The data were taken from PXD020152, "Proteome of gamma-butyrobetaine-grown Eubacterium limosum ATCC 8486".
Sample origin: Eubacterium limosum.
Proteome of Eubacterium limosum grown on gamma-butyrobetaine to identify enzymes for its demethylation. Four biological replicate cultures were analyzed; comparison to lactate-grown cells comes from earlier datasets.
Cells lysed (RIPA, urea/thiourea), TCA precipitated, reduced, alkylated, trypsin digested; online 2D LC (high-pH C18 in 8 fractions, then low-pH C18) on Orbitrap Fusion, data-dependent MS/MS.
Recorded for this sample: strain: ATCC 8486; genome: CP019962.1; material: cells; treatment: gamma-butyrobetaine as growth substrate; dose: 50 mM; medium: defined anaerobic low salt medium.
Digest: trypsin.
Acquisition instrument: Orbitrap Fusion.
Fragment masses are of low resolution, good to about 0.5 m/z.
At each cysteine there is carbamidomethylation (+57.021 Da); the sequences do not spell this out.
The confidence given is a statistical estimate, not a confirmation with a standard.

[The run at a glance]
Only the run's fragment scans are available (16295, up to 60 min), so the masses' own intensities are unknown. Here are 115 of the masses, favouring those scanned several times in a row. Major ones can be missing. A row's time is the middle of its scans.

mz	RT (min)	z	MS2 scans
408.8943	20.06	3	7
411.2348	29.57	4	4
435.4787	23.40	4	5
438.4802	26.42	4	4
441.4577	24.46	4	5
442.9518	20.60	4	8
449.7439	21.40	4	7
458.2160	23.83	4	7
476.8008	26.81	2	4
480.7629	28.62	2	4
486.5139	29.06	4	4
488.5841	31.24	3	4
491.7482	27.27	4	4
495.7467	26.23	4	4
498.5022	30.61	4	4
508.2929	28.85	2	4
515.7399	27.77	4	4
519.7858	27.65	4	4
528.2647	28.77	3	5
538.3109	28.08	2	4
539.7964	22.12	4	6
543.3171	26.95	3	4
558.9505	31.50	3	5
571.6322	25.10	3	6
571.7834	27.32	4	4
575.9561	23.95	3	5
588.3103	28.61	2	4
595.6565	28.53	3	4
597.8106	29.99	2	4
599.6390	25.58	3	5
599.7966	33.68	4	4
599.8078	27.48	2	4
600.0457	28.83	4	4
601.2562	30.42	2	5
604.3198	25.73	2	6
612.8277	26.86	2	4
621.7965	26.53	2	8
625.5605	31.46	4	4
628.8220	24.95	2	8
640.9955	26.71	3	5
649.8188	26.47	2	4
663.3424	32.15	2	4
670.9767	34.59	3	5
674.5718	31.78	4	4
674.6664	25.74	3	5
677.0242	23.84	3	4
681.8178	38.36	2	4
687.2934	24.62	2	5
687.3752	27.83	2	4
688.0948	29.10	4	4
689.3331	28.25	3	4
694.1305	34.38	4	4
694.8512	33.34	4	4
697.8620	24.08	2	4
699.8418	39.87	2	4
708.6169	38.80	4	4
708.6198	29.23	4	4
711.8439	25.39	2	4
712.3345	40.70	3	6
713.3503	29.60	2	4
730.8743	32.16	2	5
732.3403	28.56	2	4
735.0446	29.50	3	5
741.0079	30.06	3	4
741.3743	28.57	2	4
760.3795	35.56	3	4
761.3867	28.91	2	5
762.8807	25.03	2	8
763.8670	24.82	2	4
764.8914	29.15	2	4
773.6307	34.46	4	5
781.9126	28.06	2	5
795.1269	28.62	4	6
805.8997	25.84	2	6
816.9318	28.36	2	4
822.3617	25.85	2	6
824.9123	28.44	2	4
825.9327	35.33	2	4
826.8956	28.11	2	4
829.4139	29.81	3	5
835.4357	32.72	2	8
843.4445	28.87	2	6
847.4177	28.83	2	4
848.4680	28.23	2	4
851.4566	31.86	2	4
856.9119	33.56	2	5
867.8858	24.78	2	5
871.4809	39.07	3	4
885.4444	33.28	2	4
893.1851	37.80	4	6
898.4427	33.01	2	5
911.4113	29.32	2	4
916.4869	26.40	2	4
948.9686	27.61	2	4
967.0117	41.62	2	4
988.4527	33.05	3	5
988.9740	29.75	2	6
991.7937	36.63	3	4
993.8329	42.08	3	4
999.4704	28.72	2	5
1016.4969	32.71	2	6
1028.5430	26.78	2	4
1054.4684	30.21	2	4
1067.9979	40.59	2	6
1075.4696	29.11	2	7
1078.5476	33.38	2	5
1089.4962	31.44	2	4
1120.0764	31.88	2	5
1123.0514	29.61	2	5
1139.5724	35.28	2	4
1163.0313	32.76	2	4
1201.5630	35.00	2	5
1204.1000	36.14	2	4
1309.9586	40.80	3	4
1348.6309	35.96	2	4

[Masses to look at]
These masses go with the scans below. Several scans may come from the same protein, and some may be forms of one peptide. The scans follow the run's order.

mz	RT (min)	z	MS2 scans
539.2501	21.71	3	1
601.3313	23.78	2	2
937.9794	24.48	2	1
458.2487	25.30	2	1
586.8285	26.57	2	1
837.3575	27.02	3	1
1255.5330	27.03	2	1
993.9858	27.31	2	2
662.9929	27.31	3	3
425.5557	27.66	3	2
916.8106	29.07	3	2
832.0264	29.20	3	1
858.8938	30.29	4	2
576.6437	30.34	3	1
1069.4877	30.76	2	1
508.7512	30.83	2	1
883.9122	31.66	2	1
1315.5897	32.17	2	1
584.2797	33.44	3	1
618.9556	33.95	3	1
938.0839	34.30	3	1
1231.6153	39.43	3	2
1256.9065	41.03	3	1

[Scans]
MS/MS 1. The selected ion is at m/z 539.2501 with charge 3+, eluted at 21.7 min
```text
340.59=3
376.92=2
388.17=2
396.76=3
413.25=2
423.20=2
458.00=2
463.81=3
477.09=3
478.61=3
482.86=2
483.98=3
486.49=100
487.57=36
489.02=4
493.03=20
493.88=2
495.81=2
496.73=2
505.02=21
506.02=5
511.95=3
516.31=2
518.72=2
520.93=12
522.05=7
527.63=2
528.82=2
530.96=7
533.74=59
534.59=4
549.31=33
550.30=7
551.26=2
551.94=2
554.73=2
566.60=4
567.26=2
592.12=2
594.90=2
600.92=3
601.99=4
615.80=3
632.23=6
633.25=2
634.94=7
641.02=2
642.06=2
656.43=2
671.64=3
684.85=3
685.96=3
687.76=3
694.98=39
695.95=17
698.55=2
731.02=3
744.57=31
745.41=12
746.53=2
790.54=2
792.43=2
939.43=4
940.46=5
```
Peak assignments: {"y4": 549.31, "y7++": 493.03, "y10++": 694.98, "y11++": 744.57, "b5": 632.23, "b6": 792.43, "b6++": 396.76, "b7": 939.43, "b5 M+1": 633.25}
Likeliest peptide: KVCEDCFKPYNR
Confidence: firm
From: FmdE family protein (PTZ04_09195, A0ABT5UNB1)

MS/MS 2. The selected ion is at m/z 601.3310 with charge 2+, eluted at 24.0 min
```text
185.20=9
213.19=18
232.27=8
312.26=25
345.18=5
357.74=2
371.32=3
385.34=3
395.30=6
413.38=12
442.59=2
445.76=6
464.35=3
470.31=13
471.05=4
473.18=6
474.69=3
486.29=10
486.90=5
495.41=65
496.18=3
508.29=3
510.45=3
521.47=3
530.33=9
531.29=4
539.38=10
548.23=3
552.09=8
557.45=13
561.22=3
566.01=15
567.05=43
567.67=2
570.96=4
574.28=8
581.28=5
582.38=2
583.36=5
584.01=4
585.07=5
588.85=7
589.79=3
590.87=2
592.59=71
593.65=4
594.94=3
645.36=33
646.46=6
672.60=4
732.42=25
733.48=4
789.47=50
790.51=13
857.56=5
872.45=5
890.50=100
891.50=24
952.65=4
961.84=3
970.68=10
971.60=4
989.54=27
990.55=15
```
Peak assignments: {"y2": 232.27, "y3": 345.18, "y5": 530.33, "y6": 645.36, "y7": 732.42, "y8": 789.47, "y9": 890.50, "y9++": 445.76, "y10": 989.54, "y10++": 495.41, "b2": 213.19, "b3": 312.26, "b4": 413.38, "b5": 470.31, "b6": 557.45, "b9": 857.56, "b10": 970.68, "y9-H2O": 872.45, "y10-H2O++": 486.29, "b6-H2O": 539.38, "b10-H2O": 952.65, "a2": 185.20, "a4": 385.34, "precursor-H2O++": 592.59, "y5 M+1": 531.29, "y6 M+1": 646.46, "y7 M+1": 733.48, "y8 M+1": 790.51, "y9 M+1": 891.50, "y10 M+1": 990.55}
Likeliest peptide: VLVTGSN(+0.98)GQLGR
Confidence: firm
From: dTDP-4-dehydrorhamnose reductase (B2M23_07215, A0AAC9QTI0)

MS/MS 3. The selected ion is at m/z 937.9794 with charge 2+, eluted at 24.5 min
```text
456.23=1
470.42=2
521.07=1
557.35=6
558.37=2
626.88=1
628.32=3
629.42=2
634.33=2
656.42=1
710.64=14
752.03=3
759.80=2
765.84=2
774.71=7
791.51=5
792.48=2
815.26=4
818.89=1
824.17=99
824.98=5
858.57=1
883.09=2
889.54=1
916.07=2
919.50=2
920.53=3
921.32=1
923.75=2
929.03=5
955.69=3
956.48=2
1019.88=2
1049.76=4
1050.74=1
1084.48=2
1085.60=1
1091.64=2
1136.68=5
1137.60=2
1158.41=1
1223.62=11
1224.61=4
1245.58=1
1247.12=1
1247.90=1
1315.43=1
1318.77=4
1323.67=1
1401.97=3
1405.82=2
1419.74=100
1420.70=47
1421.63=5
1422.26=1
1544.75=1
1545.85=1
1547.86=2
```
Peak assignments: {"y4": 470.42, "y5": 557.35, "y6": 628.32, "y7": 791.51, "y8": 920.53, "y10": 1136.68, "y11": 1223.62, "y13": 1419.74, "y13++": 710.64, "y14++": 774.71, "y15++": 824.17, "b9": 955.69, "b12": 1318.77, "b13": 1405.82, "b14++": 752.03, "precursor-H2O++": 929.03, "y5 M+1": 558.37, "y6 M+1": 629.42, "y7 M+1": 792.48, "y10 M+1": 1137.60, "y11 M+1": 1224.61, "y13 M+1": 1420.70}
Likeliest peptide: IDVKPVSSEEYASPTPR
Confidence: firm
From: dTDP-4-dehydrorhamnose reductase (B2M23_07215, A0AAC9QTI0)

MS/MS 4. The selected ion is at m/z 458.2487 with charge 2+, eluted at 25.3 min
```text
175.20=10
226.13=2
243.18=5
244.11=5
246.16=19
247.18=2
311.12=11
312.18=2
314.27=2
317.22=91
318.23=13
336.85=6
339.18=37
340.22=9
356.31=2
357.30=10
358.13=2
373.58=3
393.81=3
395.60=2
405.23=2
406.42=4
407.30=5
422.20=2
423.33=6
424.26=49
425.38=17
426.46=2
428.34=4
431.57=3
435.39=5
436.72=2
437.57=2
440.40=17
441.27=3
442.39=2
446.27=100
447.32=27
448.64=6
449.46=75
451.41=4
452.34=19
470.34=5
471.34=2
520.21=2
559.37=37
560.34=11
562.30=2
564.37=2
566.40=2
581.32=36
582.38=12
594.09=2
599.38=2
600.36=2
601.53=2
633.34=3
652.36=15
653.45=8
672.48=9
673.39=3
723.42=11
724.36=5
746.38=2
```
Peak assignments: {"y1": 175.20, "y2": 246.16, "y3": 317.22, "y4": 446.27, "y5": 559.37, "y6": 672.48, "y6++": 336.85, "y7++": 393.81, "b2": 244.11, "b3": 357.30, "b4": 470.34, "b5": 599.38, "y4-H2O": 428.34, "b2-H2O": 226.13, "b3-H2O": 339.18, "b4-H2O": 452.34, "b5-H2O": 581.32, "b6-H2O": 652.36, "b7-H2O": 723.42, "precursor-H2O++": 449.46, "b3 M+1": 358.13, "y4 M+1": 447.32, "b4 M+1": 471.34, "y5 M+1": 560.34, "b5-H2O M+1": 582.38, "y6 M+1": 673.39}
Likeliest peptide: ENLLEAAR
Confidence: firm
From: Ferredoxin (B2M23_08375, A0AAC9QTU0)

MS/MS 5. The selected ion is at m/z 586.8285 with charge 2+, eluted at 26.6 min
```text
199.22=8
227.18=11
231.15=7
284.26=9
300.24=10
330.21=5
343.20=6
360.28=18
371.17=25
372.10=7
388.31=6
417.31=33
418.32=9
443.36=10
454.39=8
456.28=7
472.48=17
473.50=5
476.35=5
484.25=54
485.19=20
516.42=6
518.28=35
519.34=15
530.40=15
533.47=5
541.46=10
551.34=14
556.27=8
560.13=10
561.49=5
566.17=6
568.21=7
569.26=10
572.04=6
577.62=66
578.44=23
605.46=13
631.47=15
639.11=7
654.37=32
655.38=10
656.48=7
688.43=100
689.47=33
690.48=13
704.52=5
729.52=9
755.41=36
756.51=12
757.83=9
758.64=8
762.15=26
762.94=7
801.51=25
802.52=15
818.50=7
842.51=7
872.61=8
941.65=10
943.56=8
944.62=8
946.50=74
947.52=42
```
Peak assignments: {"y3": 417.31, "y4": 518.28, "y5": 631.47, "y6": 688.43, "y7": 801.51, "y8": 872.61, "y9": 943.56, "y9++": 472.48, "b3": 300.24, "b4": 371.17, "b5": 484.25, "b6": 541.46, "b7": 654.37, "b8": 755.41, "a4": 343.20, "a5": 456.28, "precursor-H2O++": 577.62, "b4 M+1": 372.10, "y3 M+1": 418.32, "b5 M+1": 485.19, "y4 M+1": 519.34, "b7 M+1": 655.38, "y6 M+1": 689.47, "b8 M+1": 756.51, "y7 M+1": 802.52}
Likeliest peptide: DIAAIGITNQR with an M+1 precursor
Confidence: good
From: Glycerol kinase (glpK, A0AAC9W3D5)

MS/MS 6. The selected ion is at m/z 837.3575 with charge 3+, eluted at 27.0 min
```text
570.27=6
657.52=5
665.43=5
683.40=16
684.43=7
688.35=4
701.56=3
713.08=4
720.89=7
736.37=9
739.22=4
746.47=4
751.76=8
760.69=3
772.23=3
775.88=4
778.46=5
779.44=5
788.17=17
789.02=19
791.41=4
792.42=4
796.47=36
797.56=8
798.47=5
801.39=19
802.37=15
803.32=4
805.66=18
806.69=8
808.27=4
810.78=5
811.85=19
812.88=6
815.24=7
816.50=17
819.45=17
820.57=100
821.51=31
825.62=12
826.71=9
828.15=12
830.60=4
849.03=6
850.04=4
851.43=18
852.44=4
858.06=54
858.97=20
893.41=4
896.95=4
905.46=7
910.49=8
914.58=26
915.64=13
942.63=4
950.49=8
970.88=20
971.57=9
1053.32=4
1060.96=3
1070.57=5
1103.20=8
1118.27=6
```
Peak assignments: {"y6": 736.37, "y7": 851.43, "y8": 950.49, "y13++": 720.89, "y15++": 858.06, "y16++": 914.58, "y17++": 970.88, "b5": 570.27, "b6": 683.40, "b7": 796.47, "b8": 910.49, "b9": 1070.57, "b7-H2O": 778.46, "b6 M+1": 684.43, "b7 M+1": 797.56, "y7 M+1": 852.44}
Likeliest peptide: EEPDVIINCGAM(+15.99)TNVDGCETNR
Confidence: good
From: dTDP-4-dehydrorhamnose reductase (B2M23_07215, A0AAC9QTI0)

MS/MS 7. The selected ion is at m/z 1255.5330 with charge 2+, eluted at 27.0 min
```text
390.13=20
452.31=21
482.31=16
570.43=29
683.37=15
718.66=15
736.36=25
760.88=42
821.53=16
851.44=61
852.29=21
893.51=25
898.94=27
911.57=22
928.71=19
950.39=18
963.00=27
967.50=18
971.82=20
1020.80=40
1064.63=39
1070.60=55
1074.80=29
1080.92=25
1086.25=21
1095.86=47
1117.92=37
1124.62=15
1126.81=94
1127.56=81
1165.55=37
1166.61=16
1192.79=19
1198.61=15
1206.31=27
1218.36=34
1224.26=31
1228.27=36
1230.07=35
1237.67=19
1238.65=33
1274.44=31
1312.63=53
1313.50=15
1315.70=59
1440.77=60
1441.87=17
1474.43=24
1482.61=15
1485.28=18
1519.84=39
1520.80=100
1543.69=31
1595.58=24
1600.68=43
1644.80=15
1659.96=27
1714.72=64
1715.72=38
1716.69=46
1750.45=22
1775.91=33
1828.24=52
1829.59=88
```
Same neutral mass as scan 6, in a different charge state and at about the same time. Recurring here: that scan's b5, b6, b9, y6, y7 and y8.
Peak assignments: {"y6": 736.36, "y7": 851.44, "y8": 950.39, "y9": 1064.63, "y10": 1165.55, "y11": 1312.63, "y13": 1440.77, "y14": 1600.68, "y15": 1714.72, "y18++": 1020.80, "y20++": 1126.81, "b5": 570.43, "b6": 683.37, "b9": 1070.60, "b10": 1127.56, "b11": 1198.61, "b15": 1659.96, "b8-NH3": 893.51, "b14-NH3": 1543.69, "y7 M+1": 852.29, "y10 M+1": 1166.61, "y11 M+1": 1313.50, "y13 M+1": 1441.87, "y15 M+1": 1715.72}
Likeliest peptide: EEPDVIINCGAM(+15.99)TNVDGCETNR
Confidence: firm
From: dTDP-4-dehydrorhamnose reductase (B2M23_07215, A0AAC9QTI0)

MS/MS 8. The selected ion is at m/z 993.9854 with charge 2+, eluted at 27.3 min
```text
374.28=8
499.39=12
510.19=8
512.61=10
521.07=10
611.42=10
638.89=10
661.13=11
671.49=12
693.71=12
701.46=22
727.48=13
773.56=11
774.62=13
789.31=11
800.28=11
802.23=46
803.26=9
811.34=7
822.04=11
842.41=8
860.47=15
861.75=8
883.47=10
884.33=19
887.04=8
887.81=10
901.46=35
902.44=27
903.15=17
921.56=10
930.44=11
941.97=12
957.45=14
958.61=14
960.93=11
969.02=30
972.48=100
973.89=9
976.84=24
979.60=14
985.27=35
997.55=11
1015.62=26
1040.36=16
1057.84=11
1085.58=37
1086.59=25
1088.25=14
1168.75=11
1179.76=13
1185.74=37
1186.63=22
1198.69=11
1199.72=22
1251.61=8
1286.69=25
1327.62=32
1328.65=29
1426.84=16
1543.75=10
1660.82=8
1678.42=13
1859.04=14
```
Peak assignments: {"y6": 701.46, "y7": 802.23, "y8": 901.46, "y9": 972.48, "y10": 1085.58, "y11": 1198.69, "y12": 1327.62, "y13": 1426.84, "y17": 1859.04, "b7": 789.31, "b9": 1015.62, "b11": 1185.74, "b12": 1286.69, "y8-H2O": 883.47, "b9-H2O": 997.55, "b11-NH3": 1168.75, "b16-NH3": 1660.82, "b8-H2O or y8-NH3": 884.33, "precursor-H2O++": 985.27, "y7 M+1": 803.26, "b11 M+1": 1186.63, "y12 M+1": 1328.65}
Likeliest peptide: KGTCNVELIAVTCGSSYK
Confidence: firm
From: Elongation factor G (fusA, A0AAC9QT44)

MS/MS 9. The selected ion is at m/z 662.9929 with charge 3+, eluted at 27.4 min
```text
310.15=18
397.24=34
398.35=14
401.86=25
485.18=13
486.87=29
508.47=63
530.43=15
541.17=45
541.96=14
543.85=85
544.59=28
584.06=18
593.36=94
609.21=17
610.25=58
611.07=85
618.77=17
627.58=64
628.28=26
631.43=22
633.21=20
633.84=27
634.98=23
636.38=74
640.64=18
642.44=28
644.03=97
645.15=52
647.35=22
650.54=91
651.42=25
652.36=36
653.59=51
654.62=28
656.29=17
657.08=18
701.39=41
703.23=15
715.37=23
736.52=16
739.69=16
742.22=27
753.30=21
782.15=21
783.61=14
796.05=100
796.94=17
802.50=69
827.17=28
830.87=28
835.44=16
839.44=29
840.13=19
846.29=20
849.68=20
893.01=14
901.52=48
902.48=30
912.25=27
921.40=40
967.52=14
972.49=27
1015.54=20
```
Same neutral mass as scan 8, in a different charge state and at about the same time. Recurring here: scan 8's b9, y6, y7, y8 and y9.
Peak assignments: {"y2": 310.15, "y3": 397.24, "y5": 541.17, "y6": 701.39, "y7": 802.50, "y7++": 401.86, "y8": 901.52, "y9": 972.49, "y9++": 486.87, "b9": 1015.54, "b9++": 508.47, "b11++": 593.36, "b12++": 644.03, "b15++": 796.05, "b16++": 839.44, "precursor-H2O+++": 657.08}
Likeliest peptide: KGTCNVELIAVTCGSSYK
Confidence: firm
From: Elongation factor G (fusA, A0AAC9QT44)

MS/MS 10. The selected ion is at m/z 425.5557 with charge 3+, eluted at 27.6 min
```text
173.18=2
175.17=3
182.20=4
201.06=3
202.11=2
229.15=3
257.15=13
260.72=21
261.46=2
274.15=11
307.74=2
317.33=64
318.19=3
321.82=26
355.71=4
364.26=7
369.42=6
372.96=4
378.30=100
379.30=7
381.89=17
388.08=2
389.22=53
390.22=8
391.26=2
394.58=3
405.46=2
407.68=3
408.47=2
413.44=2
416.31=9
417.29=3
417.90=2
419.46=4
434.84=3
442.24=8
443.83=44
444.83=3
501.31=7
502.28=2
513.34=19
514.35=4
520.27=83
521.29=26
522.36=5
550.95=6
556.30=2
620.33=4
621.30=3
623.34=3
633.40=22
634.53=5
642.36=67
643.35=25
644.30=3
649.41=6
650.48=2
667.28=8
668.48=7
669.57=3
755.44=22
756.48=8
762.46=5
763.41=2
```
Peak assignments: {"y1": 175.17, "y2": 274.15, "y3": 389.22, "y4": 520.27, "y4++": 260.72, "y5": 633.40, "y5++": 317.33, "y6": 762.46, "y6++": 381.89, "b4": 442.24, "b5": 513.34, "b6": 642.36, "b6++": 321.82, "b7": 755.44, "b7++": 378.30, "b8++": 443.83, "b9++": 501.31, "b5++ or y2-NH3": 257.15, "y3 M+1": 390.22, "b5 M+1": 514.35, "y4 M+1": 521.29, "y5 M+1": 634.53, "b6 M+1": 643.35, "b7 M+1": 756.48, "y6 M+1": 763.41}
Likeliest peptide: RGDIAEIMDVR
Confidence: firm
From: Ferredoxin (B2M23_08375, A0AAC9QTU0)

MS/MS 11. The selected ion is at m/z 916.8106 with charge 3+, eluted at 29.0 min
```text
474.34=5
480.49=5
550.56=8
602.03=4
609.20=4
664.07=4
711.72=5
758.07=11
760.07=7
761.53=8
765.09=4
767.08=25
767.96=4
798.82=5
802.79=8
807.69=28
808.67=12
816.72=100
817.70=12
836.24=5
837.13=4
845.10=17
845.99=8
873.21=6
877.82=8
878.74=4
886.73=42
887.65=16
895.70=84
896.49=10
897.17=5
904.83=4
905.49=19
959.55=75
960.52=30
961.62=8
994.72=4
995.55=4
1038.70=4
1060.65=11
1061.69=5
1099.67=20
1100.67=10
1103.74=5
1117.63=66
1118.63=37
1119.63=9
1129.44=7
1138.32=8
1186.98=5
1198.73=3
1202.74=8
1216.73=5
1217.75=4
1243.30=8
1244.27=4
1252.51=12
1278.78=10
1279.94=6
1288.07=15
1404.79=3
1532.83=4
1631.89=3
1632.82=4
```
Peak assignments: {"y4": 474.34, "y7": 761.53, "y9": 959.55, "y9++": 480.49, "y10": 1060.65, "y11": 1117.63, "y12": 1216.73, "b10": 1103.74, "b11": 1202.74, "b11++": 602.03, "b13": 1404.79, "b14": 1532.83, "b14++": 767.08, "b15": 1631.89, "b15++": 816.72, "b16++": 845.10, "b17++": 895.70, "b19++": 994.72, "b22++": 1138.32, "b24++": 1252.51, "b25++": 1288.07, "y11-H2O": 1099.67, "y12-H2O": 1198.73, "y13-H2O++": 664.07, "y15-H2O++": 765.09, "b14-H2O++": 758.07, "b15-H2O++": 807.69, "b17-H2O++": 886.73, "b24-H2O++": 1243.30, "b25-H2O++": 1278.78, "y9 M+1": 960.52, "y10 M+1": 1061.69, "y11-H2O M+1": 1100.67, "y11 M+1": 1118.63, "y12 M+1": 1217.75, "b15 M+1": 1632.82}
Likeliest peptide: LAENHPQLTVVSDQVGTPTSTVDLAR
Confidence: firm
From: dTDP-4-dehydrorhamnose reductase (B2M23_07215, A0AAC9QTI0)

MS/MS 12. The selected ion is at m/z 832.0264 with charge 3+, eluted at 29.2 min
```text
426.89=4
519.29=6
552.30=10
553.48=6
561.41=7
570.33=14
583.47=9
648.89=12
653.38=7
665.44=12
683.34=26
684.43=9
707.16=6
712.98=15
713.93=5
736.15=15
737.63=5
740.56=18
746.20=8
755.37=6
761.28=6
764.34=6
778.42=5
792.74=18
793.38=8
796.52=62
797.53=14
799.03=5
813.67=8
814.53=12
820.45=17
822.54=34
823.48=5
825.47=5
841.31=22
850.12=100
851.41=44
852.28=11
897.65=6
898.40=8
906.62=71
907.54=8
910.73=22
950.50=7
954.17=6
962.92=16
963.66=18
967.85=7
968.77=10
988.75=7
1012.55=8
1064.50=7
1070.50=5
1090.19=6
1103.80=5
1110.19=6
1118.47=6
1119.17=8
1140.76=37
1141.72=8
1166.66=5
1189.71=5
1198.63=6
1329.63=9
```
Compared with scan 6, this peptide measures about 15.99 Da lighter. Recurring here: scan 6's b5, b6, b7, b9, y7 and y8. Moved by the same mass, divided by the ion's charge: scan 6's y13++ to 712.98, y15++ to 850.12, y16++ to 906.62, y17++ to 962.92.
Peak assignments: {"y4": 519.29, "y7": 851.41, "y8": 950.50, "y9": 1064.50, "y10++": 583.47, "y11++": 648.89, "y13++": 712.98, "y14++": 792.74, "y15++": 850.12, "y16++": 906.62, "y17++": 962.92, "y18++": 1012.55, "y20++": 1118.47, "b5": 570.33, "b6": 683.34, "b7": 796.52, "b9": 1070.50, "b11": 1198.63, "b12": 1329.63, "b15++": 822.54, "b5-H2O": 552.30, "b7-H2O": 778.42, "b12++ or b6-H2O": 665.44, "b7 M+1": 797.53, "y7 M+1": 852.28}
Likeliest peptide: EEPDVIINCGAMTNVDGCETNR
Confidence: firm
From: dTDP-4-dehydrorhamnose reductase (B2M23_07215, A0AAC9QTI0)

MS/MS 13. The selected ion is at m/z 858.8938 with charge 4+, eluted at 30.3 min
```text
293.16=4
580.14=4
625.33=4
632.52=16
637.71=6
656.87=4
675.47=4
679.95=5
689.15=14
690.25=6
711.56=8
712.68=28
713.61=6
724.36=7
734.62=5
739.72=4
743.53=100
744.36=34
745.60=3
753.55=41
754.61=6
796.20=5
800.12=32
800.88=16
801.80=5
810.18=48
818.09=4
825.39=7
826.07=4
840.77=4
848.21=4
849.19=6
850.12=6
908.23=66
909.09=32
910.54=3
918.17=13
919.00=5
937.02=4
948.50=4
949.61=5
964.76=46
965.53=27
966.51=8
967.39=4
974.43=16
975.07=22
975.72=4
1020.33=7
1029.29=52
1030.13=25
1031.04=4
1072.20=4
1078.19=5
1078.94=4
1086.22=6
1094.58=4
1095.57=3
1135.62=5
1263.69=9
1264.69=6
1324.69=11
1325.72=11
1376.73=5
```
Peak assignments: {"y5": 625.33, "y12++": 743.53, "y13++": 800.12, "y15++": 908.23, "y16++": 964.76, "y17++": 1029.29, "b8": 948.50, "b11": 1263.69, "b11++": 632.52, "b12": 1376.73, "b12++": 689.15, "b13++": 753.55, "b16++": 918.17, "b17++": 974.43, "b14++ or y20+++": 810.18, "b11 M+1": 1264.69}
Likeliest peptide: AEIYKDDLGEEIEITDIPDDM(+15.99)KEEAESYR
Confidence: good
From: Elongation factor G (fusA, A0AAC9QT44)

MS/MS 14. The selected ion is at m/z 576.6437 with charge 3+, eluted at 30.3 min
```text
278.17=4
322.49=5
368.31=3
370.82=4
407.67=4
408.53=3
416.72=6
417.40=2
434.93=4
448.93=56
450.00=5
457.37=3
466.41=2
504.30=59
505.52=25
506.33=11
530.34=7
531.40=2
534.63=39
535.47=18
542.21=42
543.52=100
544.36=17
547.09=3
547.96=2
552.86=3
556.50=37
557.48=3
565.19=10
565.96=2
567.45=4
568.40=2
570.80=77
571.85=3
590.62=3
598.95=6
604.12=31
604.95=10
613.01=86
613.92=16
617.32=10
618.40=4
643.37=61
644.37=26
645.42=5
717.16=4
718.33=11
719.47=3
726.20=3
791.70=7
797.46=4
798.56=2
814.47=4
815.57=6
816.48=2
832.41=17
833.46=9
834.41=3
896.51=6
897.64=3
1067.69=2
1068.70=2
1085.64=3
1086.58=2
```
Peak assignments: {"y2": 278.17, "y4": 504.30, "y5": 617.32, "y6": 718.33, "y7": 832.41, "y7++": 416.72, "y10": 1085.64, "y10++": 543.52, "b4": 530.34, "b5": 643.37, "b6++": 370.82, "b7": 797.46, "b8": 896.51, "b8++": 448.93, "b10++": 556.50, "b11++": 613.01, "precursor-H2O+++": 570.80, "b4 M+1": 531.40, "y5 M+1": 618.40, "b5 M+1": 644.37, "y6 M+1": 719.47, "b7 M+1": 798.56, "y7 M+1": 833.46, "b8 M+1": 897.64, "y10 M+1": 1086.58}
Likeliest peptide: REPFIPGVNTIPEMK
Confidence: firm
From: Ferredoxin (B2M23_08375, A0AAC9QTU0)

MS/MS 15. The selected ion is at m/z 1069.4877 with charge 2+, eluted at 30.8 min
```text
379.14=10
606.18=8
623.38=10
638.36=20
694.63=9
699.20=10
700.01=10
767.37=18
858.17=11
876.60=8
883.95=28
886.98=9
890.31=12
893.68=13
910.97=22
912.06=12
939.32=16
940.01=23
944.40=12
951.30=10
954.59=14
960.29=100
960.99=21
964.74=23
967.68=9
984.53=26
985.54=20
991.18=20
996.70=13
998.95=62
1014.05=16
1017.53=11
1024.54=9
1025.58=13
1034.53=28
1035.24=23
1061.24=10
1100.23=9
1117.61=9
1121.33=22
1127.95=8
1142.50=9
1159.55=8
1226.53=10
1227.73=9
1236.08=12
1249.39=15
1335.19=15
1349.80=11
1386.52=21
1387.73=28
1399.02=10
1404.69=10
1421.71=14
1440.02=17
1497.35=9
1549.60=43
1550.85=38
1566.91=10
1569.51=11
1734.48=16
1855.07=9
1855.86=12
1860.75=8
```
Peak assignments: {"y6": 638.36, "y7": 767.37, "y9": 984.53, "y11": 1226.53, "y12": 1386.52, "y13": 1549.60, "y16++": 939.32, "y16-NH3": 1860.75, "b8-NH3": 1024.54, "y9 M+1": 985.54}
Likeliest peptide: IFNTIYCELCGEGAPEHK
Confidence: firm
From: FmdE family protein (PTZ04_09195, A0ABT5UNB1)

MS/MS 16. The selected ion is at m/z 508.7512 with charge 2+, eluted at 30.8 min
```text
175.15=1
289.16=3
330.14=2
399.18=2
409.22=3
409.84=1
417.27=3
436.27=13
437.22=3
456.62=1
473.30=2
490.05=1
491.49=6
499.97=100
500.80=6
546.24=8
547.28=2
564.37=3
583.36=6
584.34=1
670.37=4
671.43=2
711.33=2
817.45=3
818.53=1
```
Peak assignments: {"y1": 175.15, "y2": 289.16, "y3": 436.27, "y4": 583.36, "y5": 670.37, "y6": 817.45, "y6++": 409.22, "b3-NH3": 330.14, "b4-NH3": 417.27, "b5-NH3": 564.37, "b6-NH3": 711.33, "precursor-H2O++": 499.97, "y3 M+1": 437.22, "y4 M+1": 584.34, "y5 M+1": 671.43, "y6 M+1": 818.53}
Likeliest peptide: QAFSFFNR
Confidence: firm
From: FmdE family protein (PTZ04_09195, A0ABT5UNB1)

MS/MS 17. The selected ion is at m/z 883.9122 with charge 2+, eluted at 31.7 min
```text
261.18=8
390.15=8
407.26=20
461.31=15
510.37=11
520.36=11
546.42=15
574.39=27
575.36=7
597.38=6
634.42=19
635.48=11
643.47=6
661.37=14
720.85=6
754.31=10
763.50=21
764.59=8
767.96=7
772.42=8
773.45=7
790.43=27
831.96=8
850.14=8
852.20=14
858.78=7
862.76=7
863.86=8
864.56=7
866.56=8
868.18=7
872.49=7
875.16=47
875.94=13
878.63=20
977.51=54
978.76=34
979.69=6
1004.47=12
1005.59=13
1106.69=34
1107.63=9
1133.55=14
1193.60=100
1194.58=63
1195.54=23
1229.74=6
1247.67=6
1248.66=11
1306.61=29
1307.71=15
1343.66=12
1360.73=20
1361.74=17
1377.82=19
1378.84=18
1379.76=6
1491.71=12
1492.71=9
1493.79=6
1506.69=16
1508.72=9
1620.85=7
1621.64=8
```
Peak assignments: {"y3": 407.26, "y4": 520.36, "y5": 634.42, "y6": 763.50, "y7": 878.63, "y8": 977.51, "y9": 1106.69, "y10": 1193.60, "y10++": 597.38, "y11": 1306.61, "y12": 1377.82, "y13": 1506.69, "b2": 261.18, "b4": 461.31, "b5": 574.39, "b6": 661.37, "b7": 790.43, "b9": 1004.47, "b10": 1133.55, "b11": 1247.67, "b12": 1360.73, "b13": 1491.71, "b14": 1620.85, "b6-H2O": 643.47, "b7-H2O": 772.42, "b8-NH3": 872.49, "b11-H2O": 1229.74, "b12-NH3": 1343.66, "a5": 546.42, "precursor-H2O++": 875.16, "b5 M+1": 575.36, "y6 M+1": 764.59, "y9 M+1": 1107.63, "y10 M+1": 1194.58, "y11 M+1": 1307.71, "b12 M+1": 1361.74, "y12 M+1": 1378.84, "b13 M+1": 1492.71}
Likeliest peptide: M(+15.99)LEALSEVDENLMEK
Confidence: firm
From: Elongation factor G (fusA, A0AAC9QT44)

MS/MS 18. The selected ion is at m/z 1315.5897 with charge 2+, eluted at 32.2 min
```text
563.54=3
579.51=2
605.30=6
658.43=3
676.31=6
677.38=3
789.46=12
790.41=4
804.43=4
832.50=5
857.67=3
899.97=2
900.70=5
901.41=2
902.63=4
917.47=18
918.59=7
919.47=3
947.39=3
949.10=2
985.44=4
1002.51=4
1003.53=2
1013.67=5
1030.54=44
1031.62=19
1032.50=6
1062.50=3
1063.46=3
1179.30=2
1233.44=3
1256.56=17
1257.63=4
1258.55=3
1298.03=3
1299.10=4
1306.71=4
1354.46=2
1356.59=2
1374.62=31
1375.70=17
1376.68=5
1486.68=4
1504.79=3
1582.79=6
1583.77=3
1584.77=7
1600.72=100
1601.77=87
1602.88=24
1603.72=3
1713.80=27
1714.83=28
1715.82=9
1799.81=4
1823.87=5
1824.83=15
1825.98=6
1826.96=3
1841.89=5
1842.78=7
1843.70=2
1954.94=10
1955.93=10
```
Peak assignments: {"y5": 605.30, "y7": 832.50, "y8": 947.39, "y9": 1062.50, "y12": 1374.62, "y14": 1600.72, "y15": 1713.80, "y15++": 857.67, "y16": 1841.89, "y17": 1954.94, "y20++": 1179.30, "b5": 676.31, "b6": 789.46, "b7": 917.47, "b8": 1030.54, "b10": 1256.56, "y12-H2O": 1356.59, "y13-NH3": 1486.68, "y14-H2O": 1582.79, "y16-H2O": 1823.87, "y16-NH3": 1824.83, "b5-H2O": 658.43, "a8": 1002.51, "precursor-H2O++": 1306.71, "b5 M+1": 677.38, "b6 M+1": 790.41, "b7 M+1": 918.59, "b8 M+1": 1031.62, "y9 M+1": 1063.46, "b10 M+1": 1257.63, "y12 M+1": 1375.70, "y14 M+1": 1601.77, "y15 M+1": 1714.83, "y16-NH3 M+1": 1825.98, "y16 M+1": 1842.78, "y17 M+1": 1955.93}
Likeliest peptide: LCCEIIQLPEPTNDDNLADEDR
Confidence: firm
From: Ferredoxin (B2M23_08375, A0AAC9QTU0)

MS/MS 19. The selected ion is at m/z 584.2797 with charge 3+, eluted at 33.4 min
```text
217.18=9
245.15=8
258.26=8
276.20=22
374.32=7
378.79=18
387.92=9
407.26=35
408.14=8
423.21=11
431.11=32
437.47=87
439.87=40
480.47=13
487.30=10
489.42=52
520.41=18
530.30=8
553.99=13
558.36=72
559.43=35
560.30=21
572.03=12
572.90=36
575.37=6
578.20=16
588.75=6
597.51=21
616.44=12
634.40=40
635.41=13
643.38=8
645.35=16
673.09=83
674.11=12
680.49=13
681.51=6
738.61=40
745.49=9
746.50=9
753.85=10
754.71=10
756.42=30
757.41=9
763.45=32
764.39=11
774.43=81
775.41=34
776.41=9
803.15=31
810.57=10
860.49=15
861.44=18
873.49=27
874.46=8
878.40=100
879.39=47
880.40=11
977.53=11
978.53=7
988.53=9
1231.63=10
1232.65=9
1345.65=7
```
Relative to scan 17, this peptide measures about 15.99 Da lighter. The peaks in common include that scan's y3, y4, y5, y6, y7, y8 and y10++. Shifted by that mass: scan 17's b2 to 245.15, b5 to 558.36, b6 to 645.35, b7 to 774.43, b9 to 988.53.
Peak assignments: {"y2": 276.20, "y3": 407.26, "y4": 520.41, "y5": 634.40, "y6": 763.45, "y7": 878.40, "y7++": 439.87, "y8": 977.53, "y8++": 489.42, "y9++": 553.99, "y10++": 597.51, "y13++": 753.85, "y14++": 810.57, "b2": 245.15, "b3": 374.32, "b5": 558.36, "b6": 645.35, "b7": 774.43, "b7++": 387.92, "b8": 873.49, "b8++": 437.47, "b9": 988.53, "b11": 1231.63, "b12++": 673.09, "b13++": 738.61, "b14++": 803.15, "y2-H2O": 258.26, "y7-H2O": 860.49, "y7-NH3": 861.44, "y8-H2O++": 480.47, "y12-H2O++": 680.49, "b7-H2O": 756.42, "b7-H2O++": 378.79, "a2": 217.18, "a5": 530.30, "b11++ or y5-H2O": 616.44, "y3 M+1": 408.14, "y5 M+1": 635.41, "b7-H2O M+1": 757.41, "y6 M+1": 764.39, "b7 M+1": 775.41, "b8 M+1": 874.46, "y7 M+1": 879.39, "y8 M+1": 978.53, "b11 M+1": 1232.65}
Likeliest peptide: MLEALSEVDENLMEK
Confidence: firm
From: Elongation factor G (fusA, A0AAC9QT44)

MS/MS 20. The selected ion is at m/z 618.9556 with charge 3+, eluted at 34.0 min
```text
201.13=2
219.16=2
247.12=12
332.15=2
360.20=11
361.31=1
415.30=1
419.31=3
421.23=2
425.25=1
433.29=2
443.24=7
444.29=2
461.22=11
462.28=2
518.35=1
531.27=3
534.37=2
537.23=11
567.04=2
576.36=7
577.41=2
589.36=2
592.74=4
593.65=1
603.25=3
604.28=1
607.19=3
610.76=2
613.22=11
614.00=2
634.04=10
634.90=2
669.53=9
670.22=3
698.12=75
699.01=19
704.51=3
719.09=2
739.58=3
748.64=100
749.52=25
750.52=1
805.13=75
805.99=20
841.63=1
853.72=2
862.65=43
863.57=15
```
Peak assignments: {"y3": 419.31, "y4": 534.37, "y6": 704.51, "y10++": 634.04, "y11++": 669.53, "y12++": 698.12, "y13++": 748.64, "y14++": 805.13, "y14+++": 537.23, "y15++": 862.65, "b2": 247.12, "b3": 360.20, "b4": 461.22, "b6": 589.36, "y13-H2O++": 739.58, "b4-H2O": 443.24, "a2": 219.16, "precursor-H2O+++": 613.22, "b3 M+1": 361.31, "b4-H2O M+1": 444.29, "b4 M+1": 462.28}
Likeliest peptide: MDITGADFYHAVDMIR
Confidence: firm
From: Elongation factor G (fusA, A0AAC9QT44)

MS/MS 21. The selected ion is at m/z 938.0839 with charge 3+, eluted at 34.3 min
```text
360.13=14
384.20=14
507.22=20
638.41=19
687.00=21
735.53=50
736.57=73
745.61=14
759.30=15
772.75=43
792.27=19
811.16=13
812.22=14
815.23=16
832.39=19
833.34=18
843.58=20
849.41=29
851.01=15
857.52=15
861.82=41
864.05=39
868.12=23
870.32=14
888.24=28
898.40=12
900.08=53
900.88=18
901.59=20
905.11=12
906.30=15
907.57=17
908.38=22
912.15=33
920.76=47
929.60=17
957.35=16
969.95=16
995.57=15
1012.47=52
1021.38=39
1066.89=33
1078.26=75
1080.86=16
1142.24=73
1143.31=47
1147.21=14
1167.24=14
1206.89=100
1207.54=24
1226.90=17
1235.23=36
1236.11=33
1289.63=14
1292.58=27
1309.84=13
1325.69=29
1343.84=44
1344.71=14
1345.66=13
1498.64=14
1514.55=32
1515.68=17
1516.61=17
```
Peak assignments: {"y11++": 687.00, "y12++": 735.53, "y13++": 792.27, "y14++": 849.41, "y16+++": 638.41, "y17++": 1021.38, "y19++": 1142.24, "y20++": 1206.89, "y21++": 1235.23, "y22+++": 861.82, "b12": 1343.84, "y15++ or y23+++": 900.08, "b8 or b16++": 901.59, "b12 M+1": 1344.71}
Likeliest peptide: DDLGEEIEITDIPDDMKEEAESYR
Confidence: good
From: Elongation factor G (fusA, A0AAC9QT44)

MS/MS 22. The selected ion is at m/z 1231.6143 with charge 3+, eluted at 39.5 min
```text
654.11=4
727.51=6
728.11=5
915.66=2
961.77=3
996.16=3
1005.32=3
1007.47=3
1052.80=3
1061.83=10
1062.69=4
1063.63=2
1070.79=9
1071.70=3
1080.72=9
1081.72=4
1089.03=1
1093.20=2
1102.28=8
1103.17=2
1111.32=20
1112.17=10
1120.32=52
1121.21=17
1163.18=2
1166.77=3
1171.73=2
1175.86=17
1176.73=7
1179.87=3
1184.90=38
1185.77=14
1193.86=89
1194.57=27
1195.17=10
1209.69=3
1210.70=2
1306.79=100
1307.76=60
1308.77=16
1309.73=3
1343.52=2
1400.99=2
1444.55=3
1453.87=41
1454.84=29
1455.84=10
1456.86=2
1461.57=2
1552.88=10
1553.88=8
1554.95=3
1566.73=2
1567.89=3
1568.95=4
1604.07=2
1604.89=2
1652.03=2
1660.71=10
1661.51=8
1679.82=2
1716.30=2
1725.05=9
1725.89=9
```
Peak assignments: {"y10": 1080.72, "y11": 1209.69, "y12": 1306.79, "y12++": 654.11, "y13": 1453.87, "y14": 1552.88, "y24++": 1343.52, "y26++": 1444.55, "b10": 1007.47, "b15": 1566.73, "b16": 1679.82, "b18++": 961.77, "b19++": 1005.32, "b20++": 1070.79, "b22++": 1193.86, "b30++": 1604.07, "b31++": 1660.71, "b32++": 1725.05, "b19-H2O++": 996.16, "b20-H2O++": 1061.83, "b22-H2O++": 1184.90, "b21-H2O++ or y20-H2O++": 1111.32, "y20++ or b21++": 1120.32, "y10 M+1": 1081.72, "y11 M+1": 1210.70, "y12 M+1": 1307.76, "y13 M+1": 1454.84, "y14 M+1": 1553.88}
Likeliest peptide: DTTTGDTLSDPDHPIILESMVFPEPVIDVAIEPK with an M+1 precursor
Confidence: firm
From: Elongation factor G (fusA, A0AAC9QT44)

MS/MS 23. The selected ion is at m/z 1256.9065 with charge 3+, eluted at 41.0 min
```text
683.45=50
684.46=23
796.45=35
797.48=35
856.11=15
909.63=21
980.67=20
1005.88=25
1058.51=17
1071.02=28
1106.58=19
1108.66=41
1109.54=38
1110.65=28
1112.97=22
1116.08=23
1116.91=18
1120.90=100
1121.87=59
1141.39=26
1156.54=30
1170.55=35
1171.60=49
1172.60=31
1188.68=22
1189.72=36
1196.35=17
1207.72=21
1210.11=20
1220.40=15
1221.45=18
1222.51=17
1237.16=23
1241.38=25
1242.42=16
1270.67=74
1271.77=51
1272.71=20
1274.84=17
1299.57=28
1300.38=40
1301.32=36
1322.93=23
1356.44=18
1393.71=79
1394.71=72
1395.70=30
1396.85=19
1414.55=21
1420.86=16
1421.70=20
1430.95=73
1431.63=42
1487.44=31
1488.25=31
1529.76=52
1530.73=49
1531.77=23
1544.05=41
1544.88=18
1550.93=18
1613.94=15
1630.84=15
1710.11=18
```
Peak assignments: {"y6": 683.45, "y7": 796.45, "y8": 909.63, "y9": 980.67, "y10": 1108.66, "y11": 1207.72, "y13": 1393.71, "y19++": 1005.88, "y21++": 1120.90, "y24++": 1299.57, "y25++": 1356.44, "y26++": 1420.86, "b10": 1058.51, "b11": 1171.60, "b12": 1270.67, "b14": 1529.76, "b15": 1630.84, "b22++": 1188.68, "b27++": 1430.95, "b28++": 1487.44, "b29++": 1544.05, "b23-H2O++": 1237.16, "b27-H2O++": 1421.70, "y6 M+1": 684.46, "b11 M+1": 1172.60, "b12 M+1": 1271.77, "y13 M+1": 1394.71, "b14 M+1": 1530.73}
Likeliest peptide: LGIGQSEDEEIVCVTENDACGVDAVQAILSCTMGK
Confidence: good
From: FmdE family protein (PTZ04_09195, A0ABT5UNB1)

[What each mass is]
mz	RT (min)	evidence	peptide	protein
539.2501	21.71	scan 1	KVCEDCFKPYNR	FmdE family protein (A0ABT5UNB1)
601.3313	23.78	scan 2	VLVTGSN(+0.98)GQLGR	dTDP-4-dehydrorhamnose reductase (A0AAC9QTI0)
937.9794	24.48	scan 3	IDVKPVSSEEYASPTPR	dTDP-4-dehydrorhamnose reductase (A0AAC9QTI0)
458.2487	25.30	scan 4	ENLLEAAR	Ferredoxin (A0AAC9QTU0)
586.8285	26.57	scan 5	DIAAIGITNQR with an M+1 precursor	glpK
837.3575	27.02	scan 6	EEPDVIINCGAM(+15.99)TNVDGCETNR	dTDP-4-dehydrorhamnose reductase (A0AAC9QTI0)
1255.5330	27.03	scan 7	EEPDVIINCGAM(+15.99)TNVDGCETNR	dTDP-4-dehydrorhamnose reductase (A0AAC9QTI0)
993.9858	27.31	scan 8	KGTCNVELIAVTCGSSYK	fusA
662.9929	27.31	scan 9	KGTCNVELIAVTCGSSYK	fusA
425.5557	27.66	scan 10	RGDIAEIMDVR	Ferredoxin (A0AAC9QTU0)
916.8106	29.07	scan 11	LAENHPQLTVVSDQVGTPTSTVDLAR	dTDP-4-dehydrorhamnose reductase (A0AAC9QTI0)
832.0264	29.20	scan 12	EEPDVIINCGAMTNVDGCETNR	dTDP-4-dehydrorhamnose reductase (A0AAC9QTI0)
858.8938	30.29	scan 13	AEIYKDDLGEEIEITDIPDDM(+15.99)KEEAESYR	fusA
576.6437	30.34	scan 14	REPFIPGVNTIPEMK	Ferredoxin (A0AAC9QTU0)
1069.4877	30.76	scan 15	IFNTIYCELCGEGAPEHK	FmdE family protein (A0ABT5UNB1)
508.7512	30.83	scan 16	QAFSFFNR	FmdE family protein (A0ABT5UNB1)
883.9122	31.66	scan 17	M(+15.99)LEALSEVDENLMEK	fusA
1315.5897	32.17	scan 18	LCCEIIQLPEPTNDDNLADEDR	Ferredoxin (A0AAC9QTU0)
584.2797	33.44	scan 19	MLEALSEVDENLMEK	fusA
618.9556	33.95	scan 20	MDITGADFYHAVDMIR	fusA
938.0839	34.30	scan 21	DDLGEEIEITDIPDDMKEEAESYR	fusA
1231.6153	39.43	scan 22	DTTTGDTLSDPDHPIILESMVFPEPVIDVAIEPK with an M+1 precursor	fusA
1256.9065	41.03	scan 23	LGIGQSEDEEIVCVTENDACGVDAVQAILSCTMGK	FmdE family protein (A0ABT5UNB1)

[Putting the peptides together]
- Scans 1, 15, 16 and 23: 4 peptides of FmdE family protein (PTZ04_09195, A0ABT5UNB1). These scans cover residues 34-68, 79-86, 136-153 and 161-172 of its 174 residues.
- Scans 2, 3, 6, 7, 11 and 12: 4 peptides of dTDP-4-dehydrorhamnose reductase (B2M23_07215, A0AAC9QTI0). These scans cover residues 3-14, 50-71, 171-196 and 235-251 of its 287 residues.
- Scans 4, 10, 14 and 18: 4 peptides of Ferredoxin (B2M23_08375, A0AAC9QTU0). These scans cover residues 22-29, 132-153, 195-205 and 323-337 of its 641 residues.
- Scans 8, 9, 13, 17, 19, 20, 21 and 22: 6 peptides of Elongation factor G (fusA, A0AAC9QT44). These scans cover residues 137-152, 183-211, 214-228, 246-263 and 381-414 of its 691 residues.